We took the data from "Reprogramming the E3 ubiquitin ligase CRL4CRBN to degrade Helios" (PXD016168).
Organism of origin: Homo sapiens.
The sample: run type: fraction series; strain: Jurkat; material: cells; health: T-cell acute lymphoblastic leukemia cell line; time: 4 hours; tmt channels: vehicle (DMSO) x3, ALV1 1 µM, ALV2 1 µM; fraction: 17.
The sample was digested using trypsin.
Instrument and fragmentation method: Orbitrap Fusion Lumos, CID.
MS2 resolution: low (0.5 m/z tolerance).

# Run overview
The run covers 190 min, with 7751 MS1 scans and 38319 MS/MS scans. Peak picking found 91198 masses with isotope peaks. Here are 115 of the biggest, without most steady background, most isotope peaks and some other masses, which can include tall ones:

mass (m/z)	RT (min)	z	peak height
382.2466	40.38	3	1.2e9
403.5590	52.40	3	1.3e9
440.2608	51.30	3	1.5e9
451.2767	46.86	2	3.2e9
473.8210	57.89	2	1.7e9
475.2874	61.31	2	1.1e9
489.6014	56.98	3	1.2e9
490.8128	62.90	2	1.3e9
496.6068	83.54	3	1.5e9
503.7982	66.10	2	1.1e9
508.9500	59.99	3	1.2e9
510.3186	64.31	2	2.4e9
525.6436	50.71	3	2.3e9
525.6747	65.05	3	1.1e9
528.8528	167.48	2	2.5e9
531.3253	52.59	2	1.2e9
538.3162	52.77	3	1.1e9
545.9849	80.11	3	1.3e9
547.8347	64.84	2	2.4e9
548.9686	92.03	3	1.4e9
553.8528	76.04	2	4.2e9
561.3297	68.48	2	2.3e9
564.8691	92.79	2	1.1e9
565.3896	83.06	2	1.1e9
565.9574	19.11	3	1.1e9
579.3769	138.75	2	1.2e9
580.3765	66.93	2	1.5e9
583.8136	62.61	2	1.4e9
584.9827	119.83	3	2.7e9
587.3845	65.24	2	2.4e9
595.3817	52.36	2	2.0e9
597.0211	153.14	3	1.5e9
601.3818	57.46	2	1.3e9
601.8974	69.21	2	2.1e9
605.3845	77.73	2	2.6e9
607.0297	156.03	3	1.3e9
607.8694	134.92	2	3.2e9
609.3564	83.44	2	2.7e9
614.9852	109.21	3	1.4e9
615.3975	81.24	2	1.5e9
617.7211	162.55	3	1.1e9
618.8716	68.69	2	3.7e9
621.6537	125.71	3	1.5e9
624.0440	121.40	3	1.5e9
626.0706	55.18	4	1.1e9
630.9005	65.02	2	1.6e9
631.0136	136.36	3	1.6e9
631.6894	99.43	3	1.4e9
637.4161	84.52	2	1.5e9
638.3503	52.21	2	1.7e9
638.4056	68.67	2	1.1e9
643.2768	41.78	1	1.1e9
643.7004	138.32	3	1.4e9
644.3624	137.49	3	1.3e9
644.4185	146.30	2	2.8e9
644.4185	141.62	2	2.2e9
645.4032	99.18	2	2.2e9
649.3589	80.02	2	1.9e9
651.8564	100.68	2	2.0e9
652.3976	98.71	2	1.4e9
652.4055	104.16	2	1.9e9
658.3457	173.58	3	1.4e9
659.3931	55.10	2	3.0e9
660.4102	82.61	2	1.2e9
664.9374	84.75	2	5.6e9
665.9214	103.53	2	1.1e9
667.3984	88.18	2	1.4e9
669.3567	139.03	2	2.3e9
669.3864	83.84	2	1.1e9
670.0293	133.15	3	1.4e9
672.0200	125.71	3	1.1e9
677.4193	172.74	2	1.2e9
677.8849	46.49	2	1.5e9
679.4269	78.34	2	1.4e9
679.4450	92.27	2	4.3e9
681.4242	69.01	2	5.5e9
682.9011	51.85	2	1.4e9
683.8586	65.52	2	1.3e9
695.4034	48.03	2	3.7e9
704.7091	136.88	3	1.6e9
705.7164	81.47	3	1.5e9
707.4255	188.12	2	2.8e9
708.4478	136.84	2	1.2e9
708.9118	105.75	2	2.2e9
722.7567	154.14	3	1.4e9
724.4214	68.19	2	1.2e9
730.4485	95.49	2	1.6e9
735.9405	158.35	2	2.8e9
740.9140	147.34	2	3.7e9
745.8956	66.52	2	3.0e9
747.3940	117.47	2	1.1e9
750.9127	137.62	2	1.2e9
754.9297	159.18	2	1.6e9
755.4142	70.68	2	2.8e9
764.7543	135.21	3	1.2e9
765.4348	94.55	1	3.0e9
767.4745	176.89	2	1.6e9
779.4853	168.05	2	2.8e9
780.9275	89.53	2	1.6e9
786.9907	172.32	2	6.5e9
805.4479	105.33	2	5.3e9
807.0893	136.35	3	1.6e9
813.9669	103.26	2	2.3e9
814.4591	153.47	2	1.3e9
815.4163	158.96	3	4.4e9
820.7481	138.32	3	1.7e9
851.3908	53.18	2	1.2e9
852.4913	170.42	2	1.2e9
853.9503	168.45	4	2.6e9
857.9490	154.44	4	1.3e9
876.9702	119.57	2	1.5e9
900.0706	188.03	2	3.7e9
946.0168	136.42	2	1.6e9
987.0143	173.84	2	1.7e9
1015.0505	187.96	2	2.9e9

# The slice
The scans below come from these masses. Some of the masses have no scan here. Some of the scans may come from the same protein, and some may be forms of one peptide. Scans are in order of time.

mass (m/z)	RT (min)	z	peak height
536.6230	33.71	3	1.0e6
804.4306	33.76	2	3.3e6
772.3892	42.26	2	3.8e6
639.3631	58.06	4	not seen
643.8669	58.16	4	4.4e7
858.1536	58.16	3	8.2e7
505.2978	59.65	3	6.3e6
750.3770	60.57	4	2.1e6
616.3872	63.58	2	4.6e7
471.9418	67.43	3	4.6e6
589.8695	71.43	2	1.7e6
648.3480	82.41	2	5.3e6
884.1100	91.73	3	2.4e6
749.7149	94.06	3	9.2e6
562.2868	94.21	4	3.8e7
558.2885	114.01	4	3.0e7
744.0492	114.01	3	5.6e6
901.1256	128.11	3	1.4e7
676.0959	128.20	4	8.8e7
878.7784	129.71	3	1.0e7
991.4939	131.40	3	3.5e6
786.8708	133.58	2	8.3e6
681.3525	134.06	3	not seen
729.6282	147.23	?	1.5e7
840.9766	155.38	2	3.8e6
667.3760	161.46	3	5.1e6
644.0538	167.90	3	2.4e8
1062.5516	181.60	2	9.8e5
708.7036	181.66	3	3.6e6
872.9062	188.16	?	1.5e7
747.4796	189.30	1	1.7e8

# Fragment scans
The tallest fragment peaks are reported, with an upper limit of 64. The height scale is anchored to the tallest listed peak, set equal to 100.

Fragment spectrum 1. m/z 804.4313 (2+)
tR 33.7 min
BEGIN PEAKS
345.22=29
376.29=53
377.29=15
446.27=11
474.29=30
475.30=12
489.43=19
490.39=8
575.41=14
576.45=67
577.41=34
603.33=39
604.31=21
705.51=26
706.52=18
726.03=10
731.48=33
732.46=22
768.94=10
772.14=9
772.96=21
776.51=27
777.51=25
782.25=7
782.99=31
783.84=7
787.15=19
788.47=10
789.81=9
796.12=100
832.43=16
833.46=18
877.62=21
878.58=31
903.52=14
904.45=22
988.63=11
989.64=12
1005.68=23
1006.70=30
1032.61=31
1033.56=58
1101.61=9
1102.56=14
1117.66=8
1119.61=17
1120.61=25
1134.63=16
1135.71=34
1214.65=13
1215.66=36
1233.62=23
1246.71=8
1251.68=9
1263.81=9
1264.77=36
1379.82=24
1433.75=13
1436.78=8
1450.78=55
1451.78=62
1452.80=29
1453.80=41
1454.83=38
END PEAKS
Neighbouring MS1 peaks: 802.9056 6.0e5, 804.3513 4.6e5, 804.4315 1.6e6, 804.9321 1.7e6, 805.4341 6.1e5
Peptide: (tmt)-DEEQTAESIK(tmt), 0.99
Peaks accounted for:
ion	m/z
b1	345.22
y1	376.29
y1 iso1	377.29
a2	446.27
b2	474.29
b2 iso1	475.30
y2	489.43
y2 iso1	490.39
a3	575.41
y3	576.45
y3 iso1	577.41
b3	603.33
y4	705.51
b4	731.48
y5	776.51
b5	832.43
y6	877.62
b6	903.52
y7-NH3	988.63
y7	1005.68
b7	1032.61
b8-H2O	1101.61
b8-NH3	1102.56
y8-NH3	1117.66
b8	1119.61
y8	1134.63
b9-H2O	1214.65
y9-NH3	1246.71
y9	1263.81

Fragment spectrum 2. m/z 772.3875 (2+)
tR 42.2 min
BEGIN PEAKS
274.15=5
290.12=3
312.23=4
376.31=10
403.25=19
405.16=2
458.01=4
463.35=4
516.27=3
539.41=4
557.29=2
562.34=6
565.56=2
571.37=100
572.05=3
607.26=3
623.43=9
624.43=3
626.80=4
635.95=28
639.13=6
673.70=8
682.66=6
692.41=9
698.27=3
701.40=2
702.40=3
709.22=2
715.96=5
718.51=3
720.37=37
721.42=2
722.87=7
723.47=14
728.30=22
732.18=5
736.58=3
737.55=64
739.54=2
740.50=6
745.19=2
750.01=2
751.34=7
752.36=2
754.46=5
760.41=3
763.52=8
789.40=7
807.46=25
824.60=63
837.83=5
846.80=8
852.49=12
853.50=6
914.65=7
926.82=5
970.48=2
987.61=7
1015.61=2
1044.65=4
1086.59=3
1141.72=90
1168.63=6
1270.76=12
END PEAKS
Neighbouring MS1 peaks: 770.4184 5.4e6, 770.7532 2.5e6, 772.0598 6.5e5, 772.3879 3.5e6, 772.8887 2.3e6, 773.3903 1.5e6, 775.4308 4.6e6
Peptide: unknown

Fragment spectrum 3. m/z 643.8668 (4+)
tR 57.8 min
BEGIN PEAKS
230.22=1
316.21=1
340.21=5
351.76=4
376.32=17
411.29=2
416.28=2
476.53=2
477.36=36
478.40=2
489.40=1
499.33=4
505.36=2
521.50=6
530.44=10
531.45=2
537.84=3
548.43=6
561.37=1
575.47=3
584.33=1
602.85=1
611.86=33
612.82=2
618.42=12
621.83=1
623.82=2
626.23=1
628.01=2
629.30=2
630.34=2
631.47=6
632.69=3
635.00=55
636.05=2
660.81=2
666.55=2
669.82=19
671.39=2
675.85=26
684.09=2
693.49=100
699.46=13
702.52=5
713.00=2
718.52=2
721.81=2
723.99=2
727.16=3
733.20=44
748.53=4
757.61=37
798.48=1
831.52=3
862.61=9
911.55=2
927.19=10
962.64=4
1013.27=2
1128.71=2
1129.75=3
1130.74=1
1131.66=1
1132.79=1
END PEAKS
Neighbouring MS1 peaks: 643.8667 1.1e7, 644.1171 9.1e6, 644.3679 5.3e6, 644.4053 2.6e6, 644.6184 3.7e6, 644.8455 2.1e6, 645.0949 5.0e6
Peptide: (tmt)-K(tmt)PAEQAEETAPIEATATK(tmt), 0.99
Peaks accounted for:
ion	m/z
y1	376.32
y2	477.36
y2 iso1	478.40
y8^2 or y3-H2O	530.44
y3	548.43
y4-H2O	631.47
b8^2	671.39
y5-H2O	702.52
b10-H2O^2	748.53
b10^2	757.61
y6-H2O	831.52
b12^2	862.61
b13^2	927.19

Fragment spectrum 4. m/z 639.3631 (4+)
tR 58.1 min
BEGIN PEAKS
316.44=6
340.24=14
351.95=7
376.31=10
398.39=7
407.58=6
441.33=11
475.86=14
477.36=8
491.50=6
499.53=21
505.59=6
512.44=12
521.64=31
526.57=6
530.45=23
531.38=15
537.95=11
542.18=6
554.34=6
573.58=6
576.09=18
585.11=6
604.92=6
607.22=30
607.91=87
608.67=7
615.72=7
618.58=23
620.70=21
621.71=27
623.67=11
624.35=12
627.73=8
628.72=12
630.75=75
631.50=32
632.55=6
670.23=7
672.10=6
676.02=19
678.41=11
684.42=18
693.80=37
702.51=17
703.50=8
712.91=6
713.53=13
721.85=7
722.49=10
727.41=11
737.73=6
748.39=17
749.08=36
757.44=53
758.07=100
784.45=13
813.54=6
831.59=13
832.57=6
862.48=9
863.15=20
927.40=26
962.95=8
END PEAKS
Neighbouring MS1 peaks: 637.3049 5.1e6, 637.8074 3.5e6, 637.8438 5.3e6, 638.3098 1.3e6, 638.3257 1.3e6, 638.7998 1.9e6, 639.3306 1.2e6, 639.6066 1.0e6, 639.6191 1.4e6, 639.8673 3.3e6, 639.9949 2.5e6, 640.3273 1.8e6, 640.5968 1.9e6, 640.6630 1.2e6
Peptide: (tmt)-K(tmt)PAEQAEETAPIEATAT(-h2o)K(tmt), 0.45; or (tmt)-K(tmt)PAEQAEETAPIEAT(-h2o)ATK(tmt), 0.40
Peaks accounted for (first sequence):
ion	m/z
y4^2	316.44
y5^2	351.95
y1	376.31
y2-H2O	441.33
y3-H2O	512.44
y8^2	521.64
y3	530.45
b7^2 or y10^2	607.22
b2 or y5-H2O	684.42
y5	702.51
y5 iso1	703.50
b10^2	757.44
y6-H2O	813.54
y6	831.59
y6 iso1	832.57
b12^2	862.48
b14^2	962.95

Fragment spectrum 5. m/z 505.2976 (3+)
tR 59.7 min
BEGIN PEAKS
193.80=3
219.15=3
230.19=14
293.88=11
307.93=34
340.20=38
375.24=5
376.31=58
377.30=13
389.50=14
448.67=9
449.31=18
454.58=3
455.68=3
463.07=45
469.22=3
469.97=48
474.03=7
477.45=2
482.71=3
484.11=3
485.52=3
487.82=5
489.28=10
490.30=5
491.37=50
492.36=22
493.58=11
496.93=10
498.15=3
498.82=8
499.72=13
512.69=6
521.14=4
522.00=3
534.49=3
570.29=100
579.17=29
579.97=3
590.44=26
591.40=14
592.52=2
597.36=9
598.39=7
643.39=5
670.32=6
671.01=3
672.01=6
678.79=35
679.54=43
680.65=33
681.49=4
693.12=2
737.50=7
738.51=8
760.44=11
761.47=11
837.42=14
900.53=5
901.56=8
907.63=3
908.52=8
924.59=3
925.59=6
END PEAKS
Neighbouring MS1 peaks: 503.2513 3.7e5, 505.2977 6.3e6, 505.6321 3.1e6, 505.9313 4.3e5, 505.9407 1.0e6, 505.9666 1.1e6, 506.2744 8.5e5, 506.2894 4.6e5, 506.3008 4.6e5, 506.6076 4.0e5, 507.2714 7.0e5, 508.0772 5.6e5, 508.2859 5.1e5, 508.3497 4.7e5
Peptide: (tmt)-RVEYFVDK(tmt), 0.99
Peaks accounted for:
ion	m/z
b3^2	307.93
y1	376.31
y1 iso1	377.30
b4^2	389.50
b5^2	463.07
b2	485.52
y2	491.37
y2 iso1	492.36
precursor-H2O^3	499.72
b7^2	570.29
y3	590.44
b3-NH3	597.36
y4	737.50
y5	900.53
b5	924.59

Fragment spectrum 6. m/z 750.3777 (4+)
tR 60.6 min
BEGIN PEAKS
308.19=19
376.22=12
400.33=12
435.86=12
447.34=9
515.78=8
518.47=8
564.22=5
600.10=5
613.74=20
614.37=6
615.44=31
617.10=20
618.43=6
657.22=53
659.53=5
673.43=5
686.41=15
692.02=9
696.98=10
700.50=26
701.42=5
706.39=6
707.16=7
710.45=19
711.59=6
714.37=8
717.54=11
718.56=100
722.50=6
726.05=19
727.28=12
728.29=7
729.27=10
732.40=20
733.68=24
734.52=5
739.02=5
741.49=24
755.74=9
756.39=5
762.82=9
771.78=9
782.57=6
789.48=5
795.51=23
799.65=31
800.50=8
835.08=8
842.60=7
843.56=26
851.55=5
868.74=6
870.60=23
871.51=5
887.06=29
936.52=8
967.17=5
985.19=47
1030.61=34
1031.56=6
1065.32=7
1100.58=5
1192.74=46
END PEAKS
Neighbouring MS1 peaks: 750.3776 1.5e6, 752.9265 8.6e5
Peptide: (tmt)-VEGNAVAC(cam)PVSSAQS(ph)PPHSAGAPAAK(tmt), 0.70; or (tmt)-VEGNAVAC(cam)PVSS(ph)AQSPPHSAGAPAAK(tmt), 0.15; or (tmt)-VEGNAVAC(cam)PVSSAQSPPHS(ph)AGAPAAK(tmt), 0.05; or (tmt)-VEGNAVAC(cam)PVS(ph)SAQSPPHSAGAPAAK(tmt), 0.05
Peaks accounted for (first sequence):
ion	m/z
y4^2	308.19
y1	376.22
b6^2	400.33
b7^2	435.86
y2	447.34
y3	518.47
y4	615.44
y11^2	617.10
y18^3	657.22
y5	686.41
b5	700.50
b5 iso1	701.42
y19^3	710.45
precursor-H3PO4^4	726.05
b6-NH3	782.57
b6 or y14^2	799.65
a7	842.60
y15^2	843.56
b7	870.60
b7 iso1	871.51
y16^2	887.06
y17^2	936.52
y18^2	985.19
b8	1030.61
b8 iso1	1031.56
y19^2	1065.32
y20^2	1100.58
b22^2	1192.74

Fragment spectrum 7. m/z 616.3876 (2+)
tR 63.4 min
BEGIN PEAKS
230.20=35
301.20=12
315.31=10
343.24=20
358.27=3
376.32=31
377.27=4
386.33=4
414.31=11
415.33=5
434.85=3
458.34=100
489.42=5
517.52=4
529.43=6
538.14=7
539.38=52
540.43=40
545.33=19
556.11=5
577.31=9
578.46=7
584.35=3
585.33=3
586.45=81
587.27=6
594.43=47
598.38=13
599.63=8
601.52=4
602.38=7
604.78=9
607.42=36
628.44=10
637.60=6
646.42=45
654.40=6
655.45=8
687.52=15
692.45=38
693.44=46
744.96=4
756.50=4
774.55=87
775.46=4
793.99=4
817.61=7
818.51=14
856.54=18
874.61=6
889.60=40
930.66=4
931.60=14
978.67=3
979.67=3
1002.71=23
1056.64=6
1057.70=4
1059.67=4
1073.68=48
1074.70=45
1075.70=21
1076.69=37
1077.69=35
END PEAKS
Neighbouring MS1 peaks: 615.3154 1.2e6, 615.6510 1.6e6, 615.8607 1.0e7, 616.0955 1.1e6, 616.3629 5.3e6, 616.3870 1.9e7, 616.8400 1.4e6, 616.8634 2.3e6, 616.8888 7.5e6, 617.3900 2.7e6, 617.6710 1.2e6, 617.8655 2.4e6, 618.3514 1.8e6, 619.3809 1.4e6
Peptide: (tmt)-LDSTPLK(tmt), 0.99
Peaks accounted for:
ion	m/z
a1	315.31
b1	343.24
y1-H2O	358.27
y1	376.32
y1 iso1	377.27
b2	458.34
y2	489.42
b3	545.33
y3	586.45
y3 iso1	587.27
precursor-H2O^2	607.42
b4-H2O	628.44
b4	646.42
y4	687.52
y5-H2O	756.50
y5	774.55
y5 iso1	775.46
b6	856.54
y6	889.60

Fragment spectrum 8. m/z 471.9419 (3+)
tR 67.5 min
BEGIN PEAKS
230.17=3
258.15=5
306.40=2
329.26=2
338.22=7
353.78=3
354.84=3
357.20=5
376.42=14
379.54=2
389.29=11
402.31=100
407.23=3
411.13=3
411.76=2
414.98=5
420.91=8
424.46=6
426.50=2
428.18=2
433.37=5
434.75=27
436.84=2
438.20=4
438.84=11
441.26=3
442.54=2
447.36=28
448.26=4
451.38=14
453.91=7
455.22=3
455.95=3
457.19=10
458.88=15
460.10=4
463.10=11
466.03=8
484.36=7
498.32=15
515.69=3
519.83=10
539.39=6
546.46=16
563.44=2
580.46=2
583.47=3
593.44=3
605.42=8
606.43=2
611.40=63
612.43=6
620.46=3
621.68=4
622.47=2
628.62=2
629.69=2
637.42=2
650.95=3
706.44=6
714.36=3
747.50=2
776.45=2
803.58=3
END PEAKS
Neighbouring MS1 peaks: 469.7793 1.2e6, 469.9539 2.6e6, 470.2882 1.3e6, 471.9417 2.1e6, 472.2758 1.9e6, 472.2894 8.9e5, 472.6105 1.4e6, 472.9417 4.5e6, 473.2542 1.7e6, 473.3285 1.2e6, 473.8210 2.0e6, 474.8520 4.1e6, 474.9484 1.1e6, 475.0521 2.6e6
Peptide: (tmt)-MHLPC(cam)VAK(tmt), 0.99
Peaks accounted for:
ion	m/z
y4^2	353.78
b4^2	354.84
y1	376.42
y5^2	402.31
b5^2	434.75
y2	447.36
y2 iso1	448.26
y6^2	458.88
precursor-H2O^3	466.03
b6^2	484.36
b2	498.32
b7^2	519.83
y3	546.46
a3	583.47
b3	611.40
b3 iso1	612.43
y4	706.44
y5	803.58

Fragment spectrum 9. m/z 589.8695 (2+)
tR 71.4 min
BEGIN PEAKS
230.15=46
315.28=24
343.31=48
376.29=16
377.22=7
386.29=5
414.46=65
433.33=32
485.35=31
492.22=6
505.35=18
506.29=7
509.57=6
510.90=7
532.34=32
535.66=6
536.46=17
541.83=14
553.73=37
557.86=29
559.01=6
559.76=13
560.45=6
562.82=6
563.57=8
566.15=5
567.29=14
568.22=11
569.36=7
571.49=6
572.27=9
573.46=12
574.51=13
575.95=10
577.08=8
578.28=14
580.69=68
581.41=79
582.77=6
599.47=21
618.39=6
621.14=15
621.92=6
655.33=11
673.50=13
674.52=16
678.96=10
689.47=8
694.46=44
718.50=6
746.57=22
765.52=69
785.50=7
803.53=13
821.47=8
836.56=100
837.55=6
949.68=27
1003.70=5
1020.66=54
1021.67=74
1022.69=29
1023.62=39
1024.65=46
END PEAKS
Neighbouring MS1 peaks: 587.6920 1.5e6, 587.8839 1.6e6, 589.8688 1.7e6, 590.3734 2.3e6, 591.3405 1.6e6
Peptide: (tmt)-LAANFGK(tmt), 0.99
Peaks accounted for:
ion	m/z
a1	315.28
b1	343.31
y1	376.29
a2	386.29
b2	414.46
y2	433.33
b3	485.35
a4	571.49
precursor-H2O^2	580.69
b4	599.47
y4	694.46
a5	718.50
b5	746.57
y5	765.52
b6-H2O	785.50
b6	803.53
y6	836.56
y6 iso1	837.55

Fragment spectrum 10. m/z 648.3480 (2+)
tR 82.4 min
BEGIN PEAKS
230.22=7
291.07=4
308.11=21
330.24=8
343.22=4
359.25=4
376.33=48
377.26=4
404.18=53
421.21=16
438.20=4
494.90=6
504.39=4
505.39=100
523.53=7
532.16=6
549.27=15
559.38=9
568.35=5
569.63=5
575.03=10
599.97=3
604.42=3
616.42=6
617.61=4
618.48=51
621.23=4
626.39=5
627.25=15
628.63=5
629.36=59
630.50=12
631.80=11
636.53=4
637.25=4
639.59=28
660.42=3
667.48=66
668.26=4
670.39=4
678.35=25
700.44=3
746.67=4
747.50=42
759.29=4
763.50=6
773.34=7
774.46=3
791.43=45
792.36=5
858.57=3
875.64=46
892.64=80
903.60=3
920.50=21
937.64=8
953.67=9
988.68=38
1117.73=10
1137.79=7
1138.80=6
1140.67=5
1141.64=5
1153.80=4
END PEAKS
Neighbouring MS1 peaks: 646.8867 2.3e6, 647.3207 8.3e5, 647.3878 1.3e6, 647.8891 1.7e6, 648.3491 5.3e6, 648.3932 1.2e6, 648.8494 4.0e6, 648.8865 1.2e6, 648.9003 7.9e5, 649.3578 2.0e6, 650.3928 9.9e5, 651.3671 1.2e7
Peptide: FC(cam)IQEIEK(tmt), 0.99
Peaks accounted for:
ion	m/z
b2	308.11
y1-NH3	359.25
y1	376.33
y1 iso1	377.26
b3	421.21
y6^2	494.90
y2	505.39
b4	549.27
y7^2	575.03
y3	618.48
precursor-H2O^2	639.59
b5-H2O	660.42
b5	678.35
y4	747.50
b6-H2O	773.34
b6	791.43
b6 iso1	792.36
y5-NH3	858.57
y5	875.64
b7	920.50
y6	988.68

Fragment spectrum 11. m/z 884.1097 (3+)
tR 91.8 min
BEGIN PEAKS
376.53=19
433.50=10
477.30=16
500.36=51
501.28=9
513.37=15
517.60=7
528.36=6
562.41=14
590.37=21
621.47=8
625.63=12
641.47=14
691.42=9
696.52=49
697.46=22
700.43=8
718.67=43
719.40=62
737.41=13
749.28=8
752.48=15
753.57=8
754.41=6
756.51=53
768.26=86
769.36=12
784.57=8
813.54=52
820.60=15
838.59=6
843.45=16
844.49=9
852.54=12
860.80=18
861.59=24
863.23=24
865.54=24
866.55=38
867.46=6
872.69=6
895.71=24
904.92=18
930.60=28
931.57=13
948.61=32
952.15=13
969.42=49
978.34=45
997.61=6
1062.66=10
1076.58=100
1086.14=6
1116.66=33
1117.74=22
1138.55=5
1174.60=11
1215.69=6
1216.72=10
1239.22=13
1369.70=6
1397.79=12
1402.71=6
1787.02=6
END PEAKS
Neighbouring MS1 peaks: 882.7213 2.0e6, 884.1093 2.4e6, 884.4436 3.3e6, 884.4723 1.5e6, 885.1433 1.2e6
Peptide: (tmt)-AAQHDLPASEGEVWSM(ox)PVPVER, 0.99
Peaks accounted for:
ion	m/z
b6^2	433.50
y4 or b3	500.36
b8^2	517.60
b10^2	625.63
y6	696.52
y6 iso1	697.46
b12^2	718.67
b5	752.48
b5 iso1	753.57
b13^2	768.26
y7	843.45
y7 iso1	844.49
b6	865.54
b15-H2O^2	895.71
b15^2	904.92
y8	930.60
y8 iso1	931.57
b16^2	978.34
y9	1116.66
y9 iso1	1117.74
y10	1215.69

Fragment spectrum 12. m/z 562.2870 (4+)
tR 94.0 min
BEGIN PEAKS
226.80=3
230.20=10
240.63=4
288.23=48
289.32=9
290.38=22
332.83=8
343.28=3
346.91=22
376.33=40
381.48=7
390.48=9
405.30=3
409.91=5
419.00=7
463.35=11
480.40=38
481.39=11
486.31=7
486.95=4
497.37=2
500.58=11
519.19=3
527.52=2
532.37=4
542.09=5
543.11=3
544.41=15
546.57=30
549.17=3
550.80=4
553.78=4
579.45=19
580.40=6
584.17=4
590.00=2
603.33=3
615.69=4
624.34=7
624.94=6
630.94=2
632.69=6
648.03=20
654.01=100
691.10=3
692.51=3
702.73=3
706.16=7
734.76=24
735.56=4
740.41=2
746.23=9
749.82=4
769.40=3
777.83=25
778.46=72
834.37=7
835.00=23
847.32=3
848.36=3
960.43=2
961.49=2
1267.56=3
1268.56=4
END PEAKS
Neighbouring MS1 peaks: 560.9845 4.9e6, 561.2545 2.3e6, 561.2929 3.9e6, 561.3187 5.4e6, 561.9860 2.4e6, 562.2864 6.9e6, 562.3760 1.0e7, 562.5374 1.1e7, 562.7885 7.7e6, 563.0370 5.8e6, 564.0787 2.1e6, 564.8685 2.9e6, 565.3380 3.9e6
Peptide: (tmt)-IHVLSGYLM(ox)C(cam)SHAEDLR, 0.99
Peaks accounted for:
ion	m/z
y2	288.23
b3^2	290.38
b1	343.28
b4^2	346.91
b5^2	390.48
b6^2	419.00
b2-NH3	463.35
b2	480.40
b2 iso1	481.39
b7^2	500.58
y4	532.37
b3	579.45
b3 iso1	580.40
y5	603.33
y10^2	624.34
b15-H2O^3	648.03
b15^3	654.01
b4	692.51
y11^2	706.16
y12^2	734.76
y6	740.41
y13^2	777.83
y14^2	834.37

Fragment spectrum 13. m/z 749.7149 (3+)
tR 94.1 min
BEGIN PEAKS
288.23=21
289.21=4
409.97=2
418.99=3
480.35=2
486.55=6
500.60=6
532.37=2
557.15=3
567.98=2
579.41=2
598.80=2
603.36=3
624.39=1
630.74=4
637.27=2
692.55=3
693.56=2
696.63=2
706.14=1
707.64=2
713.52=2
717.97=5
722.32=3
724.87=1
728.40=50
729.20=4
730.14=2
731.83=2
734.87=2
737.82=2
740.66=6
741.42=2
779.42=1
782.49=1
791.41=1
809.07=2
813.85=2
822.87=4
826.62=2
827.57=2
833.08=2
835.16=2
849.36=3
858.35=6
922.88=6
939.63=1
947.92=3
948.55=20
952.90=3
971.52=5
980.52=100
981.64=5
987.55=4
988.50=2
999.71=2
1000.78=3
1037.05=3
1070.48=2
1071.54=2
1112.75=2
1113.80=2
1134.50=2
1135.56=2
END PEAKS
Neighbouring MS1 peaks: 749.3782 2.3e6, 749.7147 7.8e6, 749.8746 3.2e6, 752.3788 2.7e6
Peptide: (tmt)-IHVLSGYLM(ox)C(cam)SHAEDLR picked at isotope +1, 0.99
Peaks accounted for:
ion	m/z
y2	288.23
b2	480.35
y9^2	567.98
y5	603.36
b4	692.55
y7	827.57
y8	987.55
y8 iso1	988.50
b7	999.71
b8	1112.75
y9	1134.50

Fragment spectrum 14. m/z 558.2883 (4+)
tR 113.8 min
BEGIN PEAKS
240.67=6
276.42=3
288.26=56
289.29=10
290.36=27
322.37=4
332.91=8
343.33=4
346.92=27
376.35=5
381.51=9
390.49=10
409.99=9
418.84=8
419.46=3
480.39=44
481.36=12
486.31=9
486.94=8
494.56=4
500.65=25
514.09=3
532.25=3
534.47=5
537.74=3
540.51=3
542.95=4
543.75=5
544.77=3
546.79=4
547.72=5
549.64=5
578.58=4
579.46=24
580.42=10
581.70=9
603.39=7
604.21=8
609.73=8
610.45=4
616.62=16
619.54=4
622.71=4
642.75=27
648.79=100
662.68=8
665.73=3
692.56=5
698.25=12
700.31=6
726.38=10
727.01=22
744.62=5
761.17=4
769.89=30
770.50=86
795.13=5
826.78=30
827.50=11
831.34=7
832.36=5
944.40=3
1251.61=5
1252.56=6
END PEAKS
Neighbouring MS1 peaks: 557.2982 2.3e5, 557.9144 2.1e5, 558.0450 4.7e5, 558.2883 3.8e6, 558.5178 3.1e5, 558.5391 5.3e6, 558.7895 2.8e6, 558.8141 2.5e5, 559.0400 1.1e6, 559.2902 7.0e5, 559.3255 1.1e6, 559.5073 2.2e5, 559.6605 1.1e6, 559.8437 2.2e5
Relative to scan 12, the neutral mass is about 15.99 Da lighter. The peaks in common include that scan's b4, b4^2, b5^2, b6^2, b7^2, y2, y4 and y5. Moved by the same mass, divided by the ion's charge: scan 12's b15^3 to 648.79, y10^2 to 616.62, y11^2 to 698.25, y12^2 to 726.38, y13^2 to 769.89.
Peptide: (tmt)-IHVLSGYLMC(cam)SHAEDLR, 0.99
Peaks accounted for:
ion	m/z
y2	288.26
b3^2	290.36
b1	343.33
b4^2	346.92
b5^2	390.49
b6^2	418.84
b2	480.39
b2 iso1	481.36
y8^2	494.56
b7^2	500.65
y4	532.25
b3	579.46
b3 iso1	580.42
y5	603.39
y10^2	616.62
b9^2	622.71
b15^3	648.79
b4	692.56
y11^2	698.25
y12^2	726.38
y13^2	769.89
y14^2	826.78
y7	827.50

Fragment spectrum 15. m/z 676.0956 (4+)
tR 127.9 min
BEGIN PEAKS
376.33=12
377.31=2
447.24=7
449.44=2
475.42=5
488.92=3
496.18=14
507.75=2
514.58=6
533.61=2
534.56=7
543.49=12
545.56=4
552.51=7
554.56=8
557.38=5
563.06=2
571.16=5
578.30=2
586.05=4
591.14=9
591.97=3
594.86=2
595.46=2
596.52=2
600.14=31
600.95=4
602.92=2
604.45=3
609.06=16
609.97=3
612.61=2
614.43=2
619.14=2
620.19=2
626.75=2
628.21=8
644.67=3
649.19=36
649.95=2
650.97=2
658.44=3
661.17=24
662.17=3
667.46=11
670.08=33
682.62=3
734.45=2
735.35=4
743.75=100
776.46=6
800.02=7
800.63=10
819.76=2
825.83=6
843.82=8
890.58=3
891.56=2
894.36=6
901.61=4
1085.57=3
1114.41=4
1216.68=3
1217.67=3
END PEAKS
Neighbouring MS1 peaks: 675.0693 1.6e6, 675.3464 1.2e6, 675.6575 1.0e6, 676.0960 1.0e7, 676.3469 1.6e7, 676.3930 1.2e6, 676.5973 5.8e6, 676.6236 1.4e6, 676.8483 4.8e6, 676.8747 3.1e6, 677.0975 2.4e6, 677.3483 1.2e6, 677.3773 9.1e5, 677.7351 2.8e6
Peptide: NLYHNLC(cam)TSLFPTIHGNDEVK(tmt), 0.99
Peaks accounted for:
ion	m/z
y1	376.33
y1 iso1	377.31
y2	475.42
y11^3	496.18
b9-H2O^2	543.49
b10-H2O^2 or b10-NH3^2	600.14
y3	604.45
b10^2	609.06
y10-H2O^2 or y10-NH3^2	661.17
y10^2	670.08
y11^2	743.75
y12^2	800.02
y13^2	843.82
y6	890.58
b9-H2O	1085.57
b10	1216.68
b10 iso1	1217.67

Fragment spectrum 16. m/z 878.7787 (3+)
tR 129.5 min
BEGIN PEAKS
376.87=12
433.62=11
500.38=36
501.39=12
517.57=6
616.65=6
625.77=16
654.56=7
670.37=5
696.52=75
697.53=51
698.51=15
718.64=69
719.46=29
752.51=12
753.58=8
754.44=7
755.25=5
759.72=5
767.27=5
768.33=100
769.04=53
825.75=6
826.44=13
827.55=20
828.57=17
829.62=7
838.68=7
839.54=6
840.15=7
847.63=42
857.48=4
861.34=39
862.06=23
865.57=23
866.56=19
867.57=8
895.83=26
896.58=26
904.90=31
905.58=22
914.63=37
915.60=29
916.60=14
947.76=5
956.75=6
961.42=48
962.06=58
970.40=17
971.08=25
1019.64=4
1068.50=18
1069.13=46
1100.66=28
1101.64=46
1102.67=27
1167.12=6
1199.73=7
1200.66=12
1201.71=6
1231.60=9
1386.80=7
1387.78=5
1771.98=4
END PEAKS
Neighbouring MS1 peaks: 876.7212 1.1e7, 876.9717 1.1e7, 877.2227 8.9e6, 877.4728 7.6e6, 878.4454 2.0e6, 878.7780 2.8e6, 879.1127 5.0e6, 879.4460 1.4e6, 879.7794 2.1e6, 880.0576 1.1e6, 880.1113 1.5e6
Against scan 11, this peptide measures about 15.99 Da lighter. The peaks in common include scan 11's b6, b6^2, b8^2, b10^2, b12^2, b13^2, b15^2 and y6. Shifted by that mass, divided by the ion's charge: scan 11's b16^2 to 970.40, y7 to 827.55, y8 to 914.63, y9 to 1100.66, y10 to 1199.73.
Peptide: (tmt)-AAQHDLPASEGEVWSMPVPVER, 0.99
Peaks accounted for:
ion	m/z
b5^2	376.87
b6^2	433.62
y4 or b3	500.38
b8^2	517.57
b10^2	625.77
y6	696.52
b12^2	718.64
b5	752.51
b13^2	768.33
y7	827.55
b6-H2O	847.63
b14^2	861.34
b6	865.57
b15-H2O^2 or b15-NH3^2	895.83
b15^2	904.90
y8	914.63
b16^2	970.40
y19^2 or b18^2	1068.50
y9	1100.66
y10	1199.73

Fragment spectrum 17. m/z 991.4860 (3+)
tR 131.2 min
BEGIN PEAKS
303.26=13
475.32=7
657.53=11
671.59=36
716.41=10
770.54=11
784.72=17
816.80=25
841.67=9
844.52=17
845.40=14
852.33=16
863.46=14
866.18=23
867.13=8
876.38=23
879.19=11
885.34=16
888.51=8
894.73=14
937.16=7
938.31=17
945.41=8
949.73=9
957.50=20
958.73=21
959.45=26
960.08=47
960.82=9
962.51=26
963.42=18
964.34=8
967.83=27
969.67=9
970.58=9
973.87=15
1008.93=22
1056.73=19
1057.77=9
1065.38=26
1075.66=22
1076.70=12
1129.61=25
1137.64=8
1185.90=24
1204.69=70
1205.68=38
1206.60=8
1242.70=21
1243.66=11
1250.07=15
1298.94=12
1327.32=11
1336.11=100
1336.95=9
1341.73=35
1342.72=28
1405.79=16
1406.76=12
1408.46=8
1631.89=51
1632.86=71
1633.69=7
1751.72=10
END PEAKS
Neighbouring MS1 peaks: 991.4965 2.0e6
Peptide: (tmt)-FAC(cam)N(-nh3)GTVIEHPEYGEVIQLQGDQR, 0.70
Peaks accounted for:
ion	m/z
y2	303.26
y4	475.32
b10^2	671.59
y6	716.41
b12^2	784.72
y14^2	816.80
y7	844.52
b6	863.46
b13^2	866.18
y15^2 or b14-H2O^2	885.34
b14^2	894.73
b7-NH3	945.41
y16^2	949.73
y8	957.50
b7	962.51
b7 iso1	963.42
b16^2	1008.93
y9	1056.73
y9 iso1	1057.77
b17^2	1065.38
b8	1075.66
b8 iso1	1076.70
b19^2	1185.90
b9	1204.69
b9 iso1	1205.68
y11	1242.70
y11 iso1	1243.66
b20^2	1250.07
y23^2	1298.94
b22^2	1336.11
b10	1341.73
b10 iso1	1342.72
y12	1405.79
y12 iso1	1406.76
y14	1631.89

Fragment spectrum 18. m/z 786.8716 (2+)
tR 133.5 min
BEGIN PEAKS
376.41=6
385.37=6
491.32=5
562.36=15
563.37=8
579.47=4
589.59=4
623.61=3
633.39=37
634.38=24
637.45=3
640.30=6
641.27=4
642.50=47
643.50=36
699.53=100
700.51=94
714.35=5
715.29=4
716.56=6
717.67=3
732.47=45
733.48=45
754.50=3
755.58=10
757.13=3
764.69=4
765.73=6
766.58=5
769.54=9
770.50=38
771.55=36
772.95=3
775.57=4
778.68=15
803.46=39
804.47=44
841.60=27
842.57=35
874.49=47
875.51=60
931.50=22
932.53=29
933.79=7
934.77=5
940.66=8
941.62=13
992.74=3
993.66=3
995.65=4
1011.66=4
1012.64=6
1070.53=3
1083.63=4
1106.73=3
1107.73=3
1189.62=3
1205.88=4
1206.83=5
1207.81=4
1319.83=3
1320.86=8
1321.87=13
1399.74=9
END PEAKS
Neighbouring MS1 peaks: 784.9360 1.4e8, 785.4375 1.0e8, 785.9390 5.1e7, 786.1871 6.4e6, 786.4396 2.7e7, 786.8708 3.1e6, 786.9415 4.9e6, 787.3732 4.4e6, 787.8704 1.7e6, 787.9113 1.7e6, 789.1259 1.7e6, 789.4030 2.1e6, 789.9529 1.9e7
Peptide: (ac)-MMGEAAVAAGPC(cam)PLR, 0.99
Peaks accounted for:
ion	m/z
y3	385.37
b4	491.32
b5	562.36
b6	633.39
y5	642.50
y6	699.53
b7-H2O	714.35
b7	732.47
y7	770.50
a8	775.57
b8	803.46
y8	841.60
b9	874.49
b10	931.50
y9	940.66
y10-H2O	993.66
y10	1011.66
y14	1399.74

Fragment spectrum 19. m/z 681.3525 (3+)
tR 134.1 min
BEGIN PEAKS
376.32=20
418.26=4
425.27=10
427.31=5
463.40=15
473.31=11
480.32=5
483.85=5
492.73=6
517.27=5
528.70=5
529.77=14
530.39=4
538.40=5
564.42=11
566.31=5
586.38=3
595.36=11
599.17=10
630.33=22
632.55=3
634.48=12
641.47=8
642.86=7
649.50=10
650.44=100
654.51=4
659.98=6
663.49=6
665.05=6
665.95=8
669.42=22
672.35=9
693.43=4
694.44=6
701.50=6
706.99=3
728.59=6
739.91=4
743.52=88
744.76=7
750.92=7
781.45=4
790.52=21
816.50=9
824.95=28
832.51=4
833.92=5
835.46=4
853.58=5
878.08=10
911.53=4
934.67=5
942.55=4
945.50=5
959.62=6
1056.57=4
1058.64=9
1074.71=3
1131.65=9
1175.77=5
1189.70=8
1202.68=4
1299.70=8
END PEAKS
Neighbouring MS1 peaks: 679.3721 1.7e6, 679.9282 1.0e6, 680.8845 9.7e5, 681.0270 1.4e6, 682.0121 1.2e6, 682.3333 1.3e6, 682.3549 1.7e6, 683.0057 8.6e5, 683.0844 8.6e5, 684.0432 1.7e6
Peptide: (tmt)-GDDLLPAGT(fo)EDYIHIR, 0.90
Peaks accounted for:
ion	m/z
y3	425.27
y7^2	473.31
b3	517.27
y4	538.40
y9^2	566.31
b4	630.33
y11^2	650.44
y5	701.50
y12^2	706.99
b5	743.52
y6	816.50
b14^2	878.08
b7	911.53
b15^2	934.67
y7	945.50
y8-H2O	1056.57
y8	1074.71
y9	1131.65
y10	1202.68
y11	1299.70

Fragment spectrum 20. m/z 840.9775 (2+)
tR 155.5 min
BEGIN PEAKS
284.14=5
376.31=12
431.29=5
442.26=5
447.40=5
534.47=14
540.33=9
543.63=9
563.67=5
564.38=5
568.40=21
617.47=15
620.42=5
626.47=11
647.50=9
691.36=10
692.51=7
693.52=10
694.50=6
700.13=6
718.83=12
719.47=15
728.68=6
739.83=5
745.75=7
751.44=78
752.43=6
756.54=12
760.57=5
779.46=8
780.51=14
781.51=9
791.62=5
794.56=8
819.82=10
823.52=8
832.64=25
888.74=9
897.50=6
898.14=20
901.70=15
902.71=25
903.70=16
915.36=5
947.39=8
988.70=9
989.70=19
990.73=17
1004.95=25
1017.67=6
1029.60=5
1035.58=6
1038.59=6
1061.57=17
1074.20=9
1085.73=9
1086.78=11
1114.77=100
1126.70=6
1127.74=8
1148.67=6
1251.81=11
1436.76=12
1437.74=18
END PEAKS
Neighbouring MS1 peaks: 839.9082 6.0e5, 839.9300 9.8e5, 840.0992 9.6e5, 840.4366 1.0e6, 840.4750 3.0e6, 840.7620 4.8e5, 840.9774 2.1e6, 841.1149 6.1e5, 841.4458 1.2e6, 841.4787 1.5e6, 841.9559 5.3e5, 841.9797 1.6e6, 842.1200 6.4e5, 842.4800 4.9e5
Peptide: no confident match

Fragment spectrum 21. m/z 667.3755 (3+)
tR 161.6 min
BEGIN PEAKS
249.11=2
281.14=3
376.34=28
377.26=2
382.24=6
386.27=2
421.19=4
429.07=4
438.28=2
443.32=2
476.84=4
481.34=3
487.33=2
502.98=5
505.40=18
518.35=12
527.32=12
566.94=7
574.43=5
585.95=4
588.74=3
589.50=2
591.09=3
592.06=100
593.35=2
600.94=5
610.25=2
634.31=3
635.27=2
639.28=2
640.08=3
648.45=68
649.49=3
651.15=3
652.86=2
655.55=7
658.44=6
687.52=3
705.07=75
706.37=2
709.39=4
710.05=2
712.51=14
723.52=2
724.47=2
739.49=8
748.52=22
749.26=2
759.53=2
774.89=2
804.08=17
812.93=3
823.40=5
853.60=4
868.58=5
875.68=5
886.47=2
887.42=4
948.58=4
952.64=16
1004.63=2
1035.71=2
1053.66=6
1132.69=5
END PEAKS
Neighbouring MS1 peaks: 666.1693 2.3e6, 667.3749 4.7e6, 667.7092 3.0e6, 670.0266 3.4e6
Peptide: (tmt)-AAAVGIYEQYLSEK(tmt), 0.99
Peaks accounted for:
ion	m/z
y1	376.34
y1 iso1	377.26
b7^2	438.28
b3	443.32
b8^2	502.98
y2	505.40
b9^2	566.94
y3-H2O	574.43
b10^2	648.45
y4-H2O	687.52
b11^2	705.07
b6	712.51
b12-H2O^2	739.49
b12^2	748.52
b13-H2O^2	804.08
y5	868.58
b7	875.68
b8	1004.63
b9	1132.69

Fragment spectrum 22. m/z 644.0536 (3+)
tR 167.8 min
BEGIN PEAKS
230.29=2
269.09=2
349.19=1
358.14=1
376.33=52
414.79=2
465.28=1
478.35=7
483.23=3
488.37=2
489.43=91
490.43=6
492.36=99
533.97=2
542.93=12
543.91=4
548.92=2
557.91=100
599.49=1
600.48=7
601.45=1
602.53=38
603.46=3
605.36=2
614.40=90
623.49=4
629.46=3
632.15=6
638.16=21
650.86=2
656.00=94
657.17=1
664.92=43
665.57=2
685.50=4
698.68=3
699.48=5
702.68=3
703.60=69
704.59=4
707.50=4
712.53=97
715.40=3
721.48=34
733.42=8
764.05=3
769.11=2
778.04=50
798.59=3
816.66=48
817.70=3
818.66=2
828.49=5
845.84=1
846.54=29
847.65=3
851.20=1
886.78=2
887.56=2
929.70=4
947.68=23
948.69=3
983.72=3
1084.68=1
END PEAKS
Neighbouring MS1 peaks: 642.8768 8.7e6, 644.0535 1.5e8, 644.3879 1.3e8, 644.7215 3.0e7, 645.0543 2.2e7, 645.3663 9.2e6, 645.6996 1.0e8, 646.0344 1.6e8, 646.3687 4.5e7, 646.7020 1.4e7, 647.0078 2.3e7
Peptide: (tmt)-EATTTLHMLTLLK(tmt), 0.99
Peaks accounted for:
ion	m/z
y1	376.33
y2	489.43
y2 iso1	490.43
b7^2	492.36
y7-H2O^2	533.97
y7^2	542.93
b8^2	557.91
y3	602.53
y3 iso1	603.46
b9-H2O^2	605.36
b9^2 or b4-H2O	614.40
precursor-H2O^3	638.16
b10-H2O^2	656.00
b10^2	664.92
y4-H2O	685.50
y4	703.60
y4 iso1	704.59
b11-H2O^2	712.53
b5-H2O	715.40
b11^2	721.48
b5	733.42
b12-H2O^2	769.11
b12^2	778.04
y5-H2O	798.59
y5	816.66
y5 iso1	817.70
b6-H2O	828.49
b6	846.54
b6 iso1	847.65
y6-H2O	929.70
y6	947.68
y6 iso1	948.69
b7	983.72

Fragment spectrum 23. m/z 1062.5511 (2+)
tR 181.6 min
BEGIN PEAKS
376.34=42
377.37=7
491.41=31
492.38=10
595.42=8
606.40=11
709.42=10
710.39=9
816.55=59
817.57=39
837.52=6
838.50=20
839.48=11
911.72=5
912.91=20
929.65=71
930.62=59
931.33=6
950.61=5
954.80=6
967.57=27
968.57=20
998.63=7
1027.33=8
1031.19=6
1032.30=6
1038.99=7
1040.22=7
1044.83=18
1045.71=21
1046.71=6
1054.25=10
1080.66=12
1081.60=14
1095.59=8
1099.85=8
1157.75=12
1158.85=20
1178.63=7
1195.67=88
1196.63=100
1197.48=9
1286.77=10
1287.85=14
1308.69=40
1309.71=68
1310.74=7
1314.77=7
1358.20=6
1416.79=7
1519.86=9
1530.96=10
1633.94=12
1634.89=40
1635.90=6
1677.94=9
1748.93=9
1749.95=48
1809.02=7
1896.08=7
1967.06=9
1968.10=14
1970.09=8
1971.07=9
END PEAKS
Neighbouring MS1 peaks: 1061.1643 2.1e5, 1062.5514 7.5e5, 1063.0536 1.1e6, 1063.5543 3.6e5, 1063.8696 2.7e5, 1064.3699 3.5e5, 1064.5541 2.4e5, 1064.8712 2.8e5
Peptide: (tmt)-SMFNEELDLPIDDK(tmt), 0.99
Peaks accounted for:
ion	m/z
y1	376.34
y1 iso1	377.37
y2	491.41
y2 iso1	492.38
b3	595.42
y3	606.40
b4	709.42
y5	816.55
y5 iso1	817.57
b5	838.50
b5 iso1	839.48
y6-H2O	911.72
y6	929.65
b6-NH3	950.61
b6	967.57
b6 iso1	968.57
y7	1044.83
b7	1080.66
y8	1157.75
b8-NH3	1178.63
b8	1195.67
y9	1286.77
b9	1308.69
b12	1633.94
b13	1748.93

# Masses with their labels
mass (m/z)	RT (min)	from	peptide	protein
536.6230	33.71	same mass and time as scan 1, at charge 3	(tmt)-DEEQTAESIK(tmt)	MCM6
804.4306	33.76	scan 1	(tmt)-DEEQTAESIK(tmt)	MCM6
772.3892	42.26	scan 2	not assigned	-
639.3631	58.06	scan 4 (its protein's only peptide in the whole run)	(tmt)-K(tmt)PAEQAEETAPIEATAT(-h2o)K(tmt) (site uncertain)	CHCHD4 (rests on one peptide)
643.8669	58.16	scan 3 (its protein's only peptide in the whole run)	(tmt)-K(tmt)PAEQAEETAPIEATATK(tmt)	CHCHD4 (rests on one peptide)
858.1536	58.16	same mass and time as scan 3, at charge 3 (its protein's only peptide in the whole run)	(tmt)-K(tmt)PAEQAEETAPIEATATK(tmt)	CHCHD4 (rests on one peptide)
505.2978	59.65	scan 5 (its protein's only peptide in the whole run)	(tmt)-RVEYFVDK(tmt)	RCCD1 (rests on one peptide)
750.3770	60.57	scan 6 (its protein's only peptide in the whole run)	(tmt)-VEGNAVAC(cam)PVSSAQS(ph)PPHSAGAPAAK(tmt) (site uncertain)	KMT2C (rests on one peptide)
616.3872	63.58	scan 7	(tmt)-LDSTPLK(tmt)	KATNA1
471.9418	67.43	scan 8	(tmt)-MHLPC(cam)VAK(tmt)	NSMCE1
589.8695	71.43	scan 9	(tmt)-LAANFGK(tmt)	SNX13
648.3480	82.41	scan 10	FC(cam)IQEIEK(tmt)	RRP12
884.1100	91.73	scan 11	(tmt)-AAQHDLPASEGEVWSM(ox)PVPVER	KATNA1
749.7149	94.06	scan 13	(tmt)-IHVLSGYLM(ox)C(cam)SHAEDLR picked at isotope +1	WDR26
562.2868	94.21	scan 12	(tmt)-IHVLSGYLM(ox)C(cam)SHAEDLR	WDR26
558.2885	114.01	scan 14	(tmt)-IHVLSGYLMC(cam)SHAEDLR	WDR26
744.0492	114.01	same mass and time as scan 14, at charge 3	(tmt)-IHVLSGYLMC(cam)SHAEDLR	WDR26
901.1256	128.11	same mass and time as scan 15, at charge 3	NLYHNLC(cam)TSLFPTIHGNDEVK(tmt)	MCM6
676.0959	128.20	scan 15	NLYHNLC(cam)TSLFPTIHGNDEVK(tmt)	MCM6
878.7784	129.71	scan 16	(tmt)-AAQHDLPASEGEVWSMPVPVER	KATNA1
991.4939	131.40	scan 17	(tmt)-FAC(cam)N(-nh3)GTVIEHPEYGEVIQLQGDQR (uncertain)	EIF1 (or a close relative), if the peptide is right
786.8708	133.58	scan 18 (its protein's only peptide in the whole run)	(ac)-MMGEAAVAAGPC(cam)PLR	KPTN (rests on one peptide)
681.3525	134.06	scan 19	(tmt)-GDDLLPAGT(fo)EDYIHIR	EIF1 (or a close relative)
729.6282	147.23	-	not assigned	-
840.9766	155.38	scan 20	not assigned	-
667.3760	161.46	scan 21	(tmt)-AAAVGIYEQYLSEK(tmt)	SNX13
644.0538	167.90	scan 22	(tmt)-EATTTLHMLTLLK(tmt)	RRP12
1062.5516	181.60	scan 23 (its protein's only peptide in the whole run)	(tmt)-SMFNEELDLPIDDK(tmt)	KMT2C (rests on one peptide)
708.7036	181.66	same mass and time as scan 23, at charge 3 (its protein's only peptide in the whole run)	(tmt)-SMFNEELDLPIDDK(tmt)	KMT2C (rests on one peptide)
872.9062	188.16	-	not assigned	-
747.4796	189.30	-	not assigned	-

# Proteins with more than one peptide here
- Scans 1 and 15: 2 peptides of DNA replication licensing factor MCM6 (MCM6, Q14566). These scans cover residues 317-326 and 345-365 of its 821 residues.
- Scans 6 and 23: 2 peptides of Histone-lysine N-methyltransferase 2C (KMT2C, Q8NEZ4). These scans cover residues 2771-2784 and 3744-3769 of its 4911 residues.
- Scans 7, 11 and 16: 2 peptides of Katanin p60 ATPase-containing subunit A1 (KATNA1, O75449). These scans cover residues 78-106 of its 491 residues.
- Scans 9 and 21: 2 peptides of Sorting nexin-13 (SNX13, Q9Y5W8). These scans cover residues 362-368 and 440-453 of its 968 residues.
- Scans 10 and 22: 2 peptides of RRP12-like protein (RRP12, Q5JTH9). These scans cover residues 287-294 and 300-312 of its 1297 residues.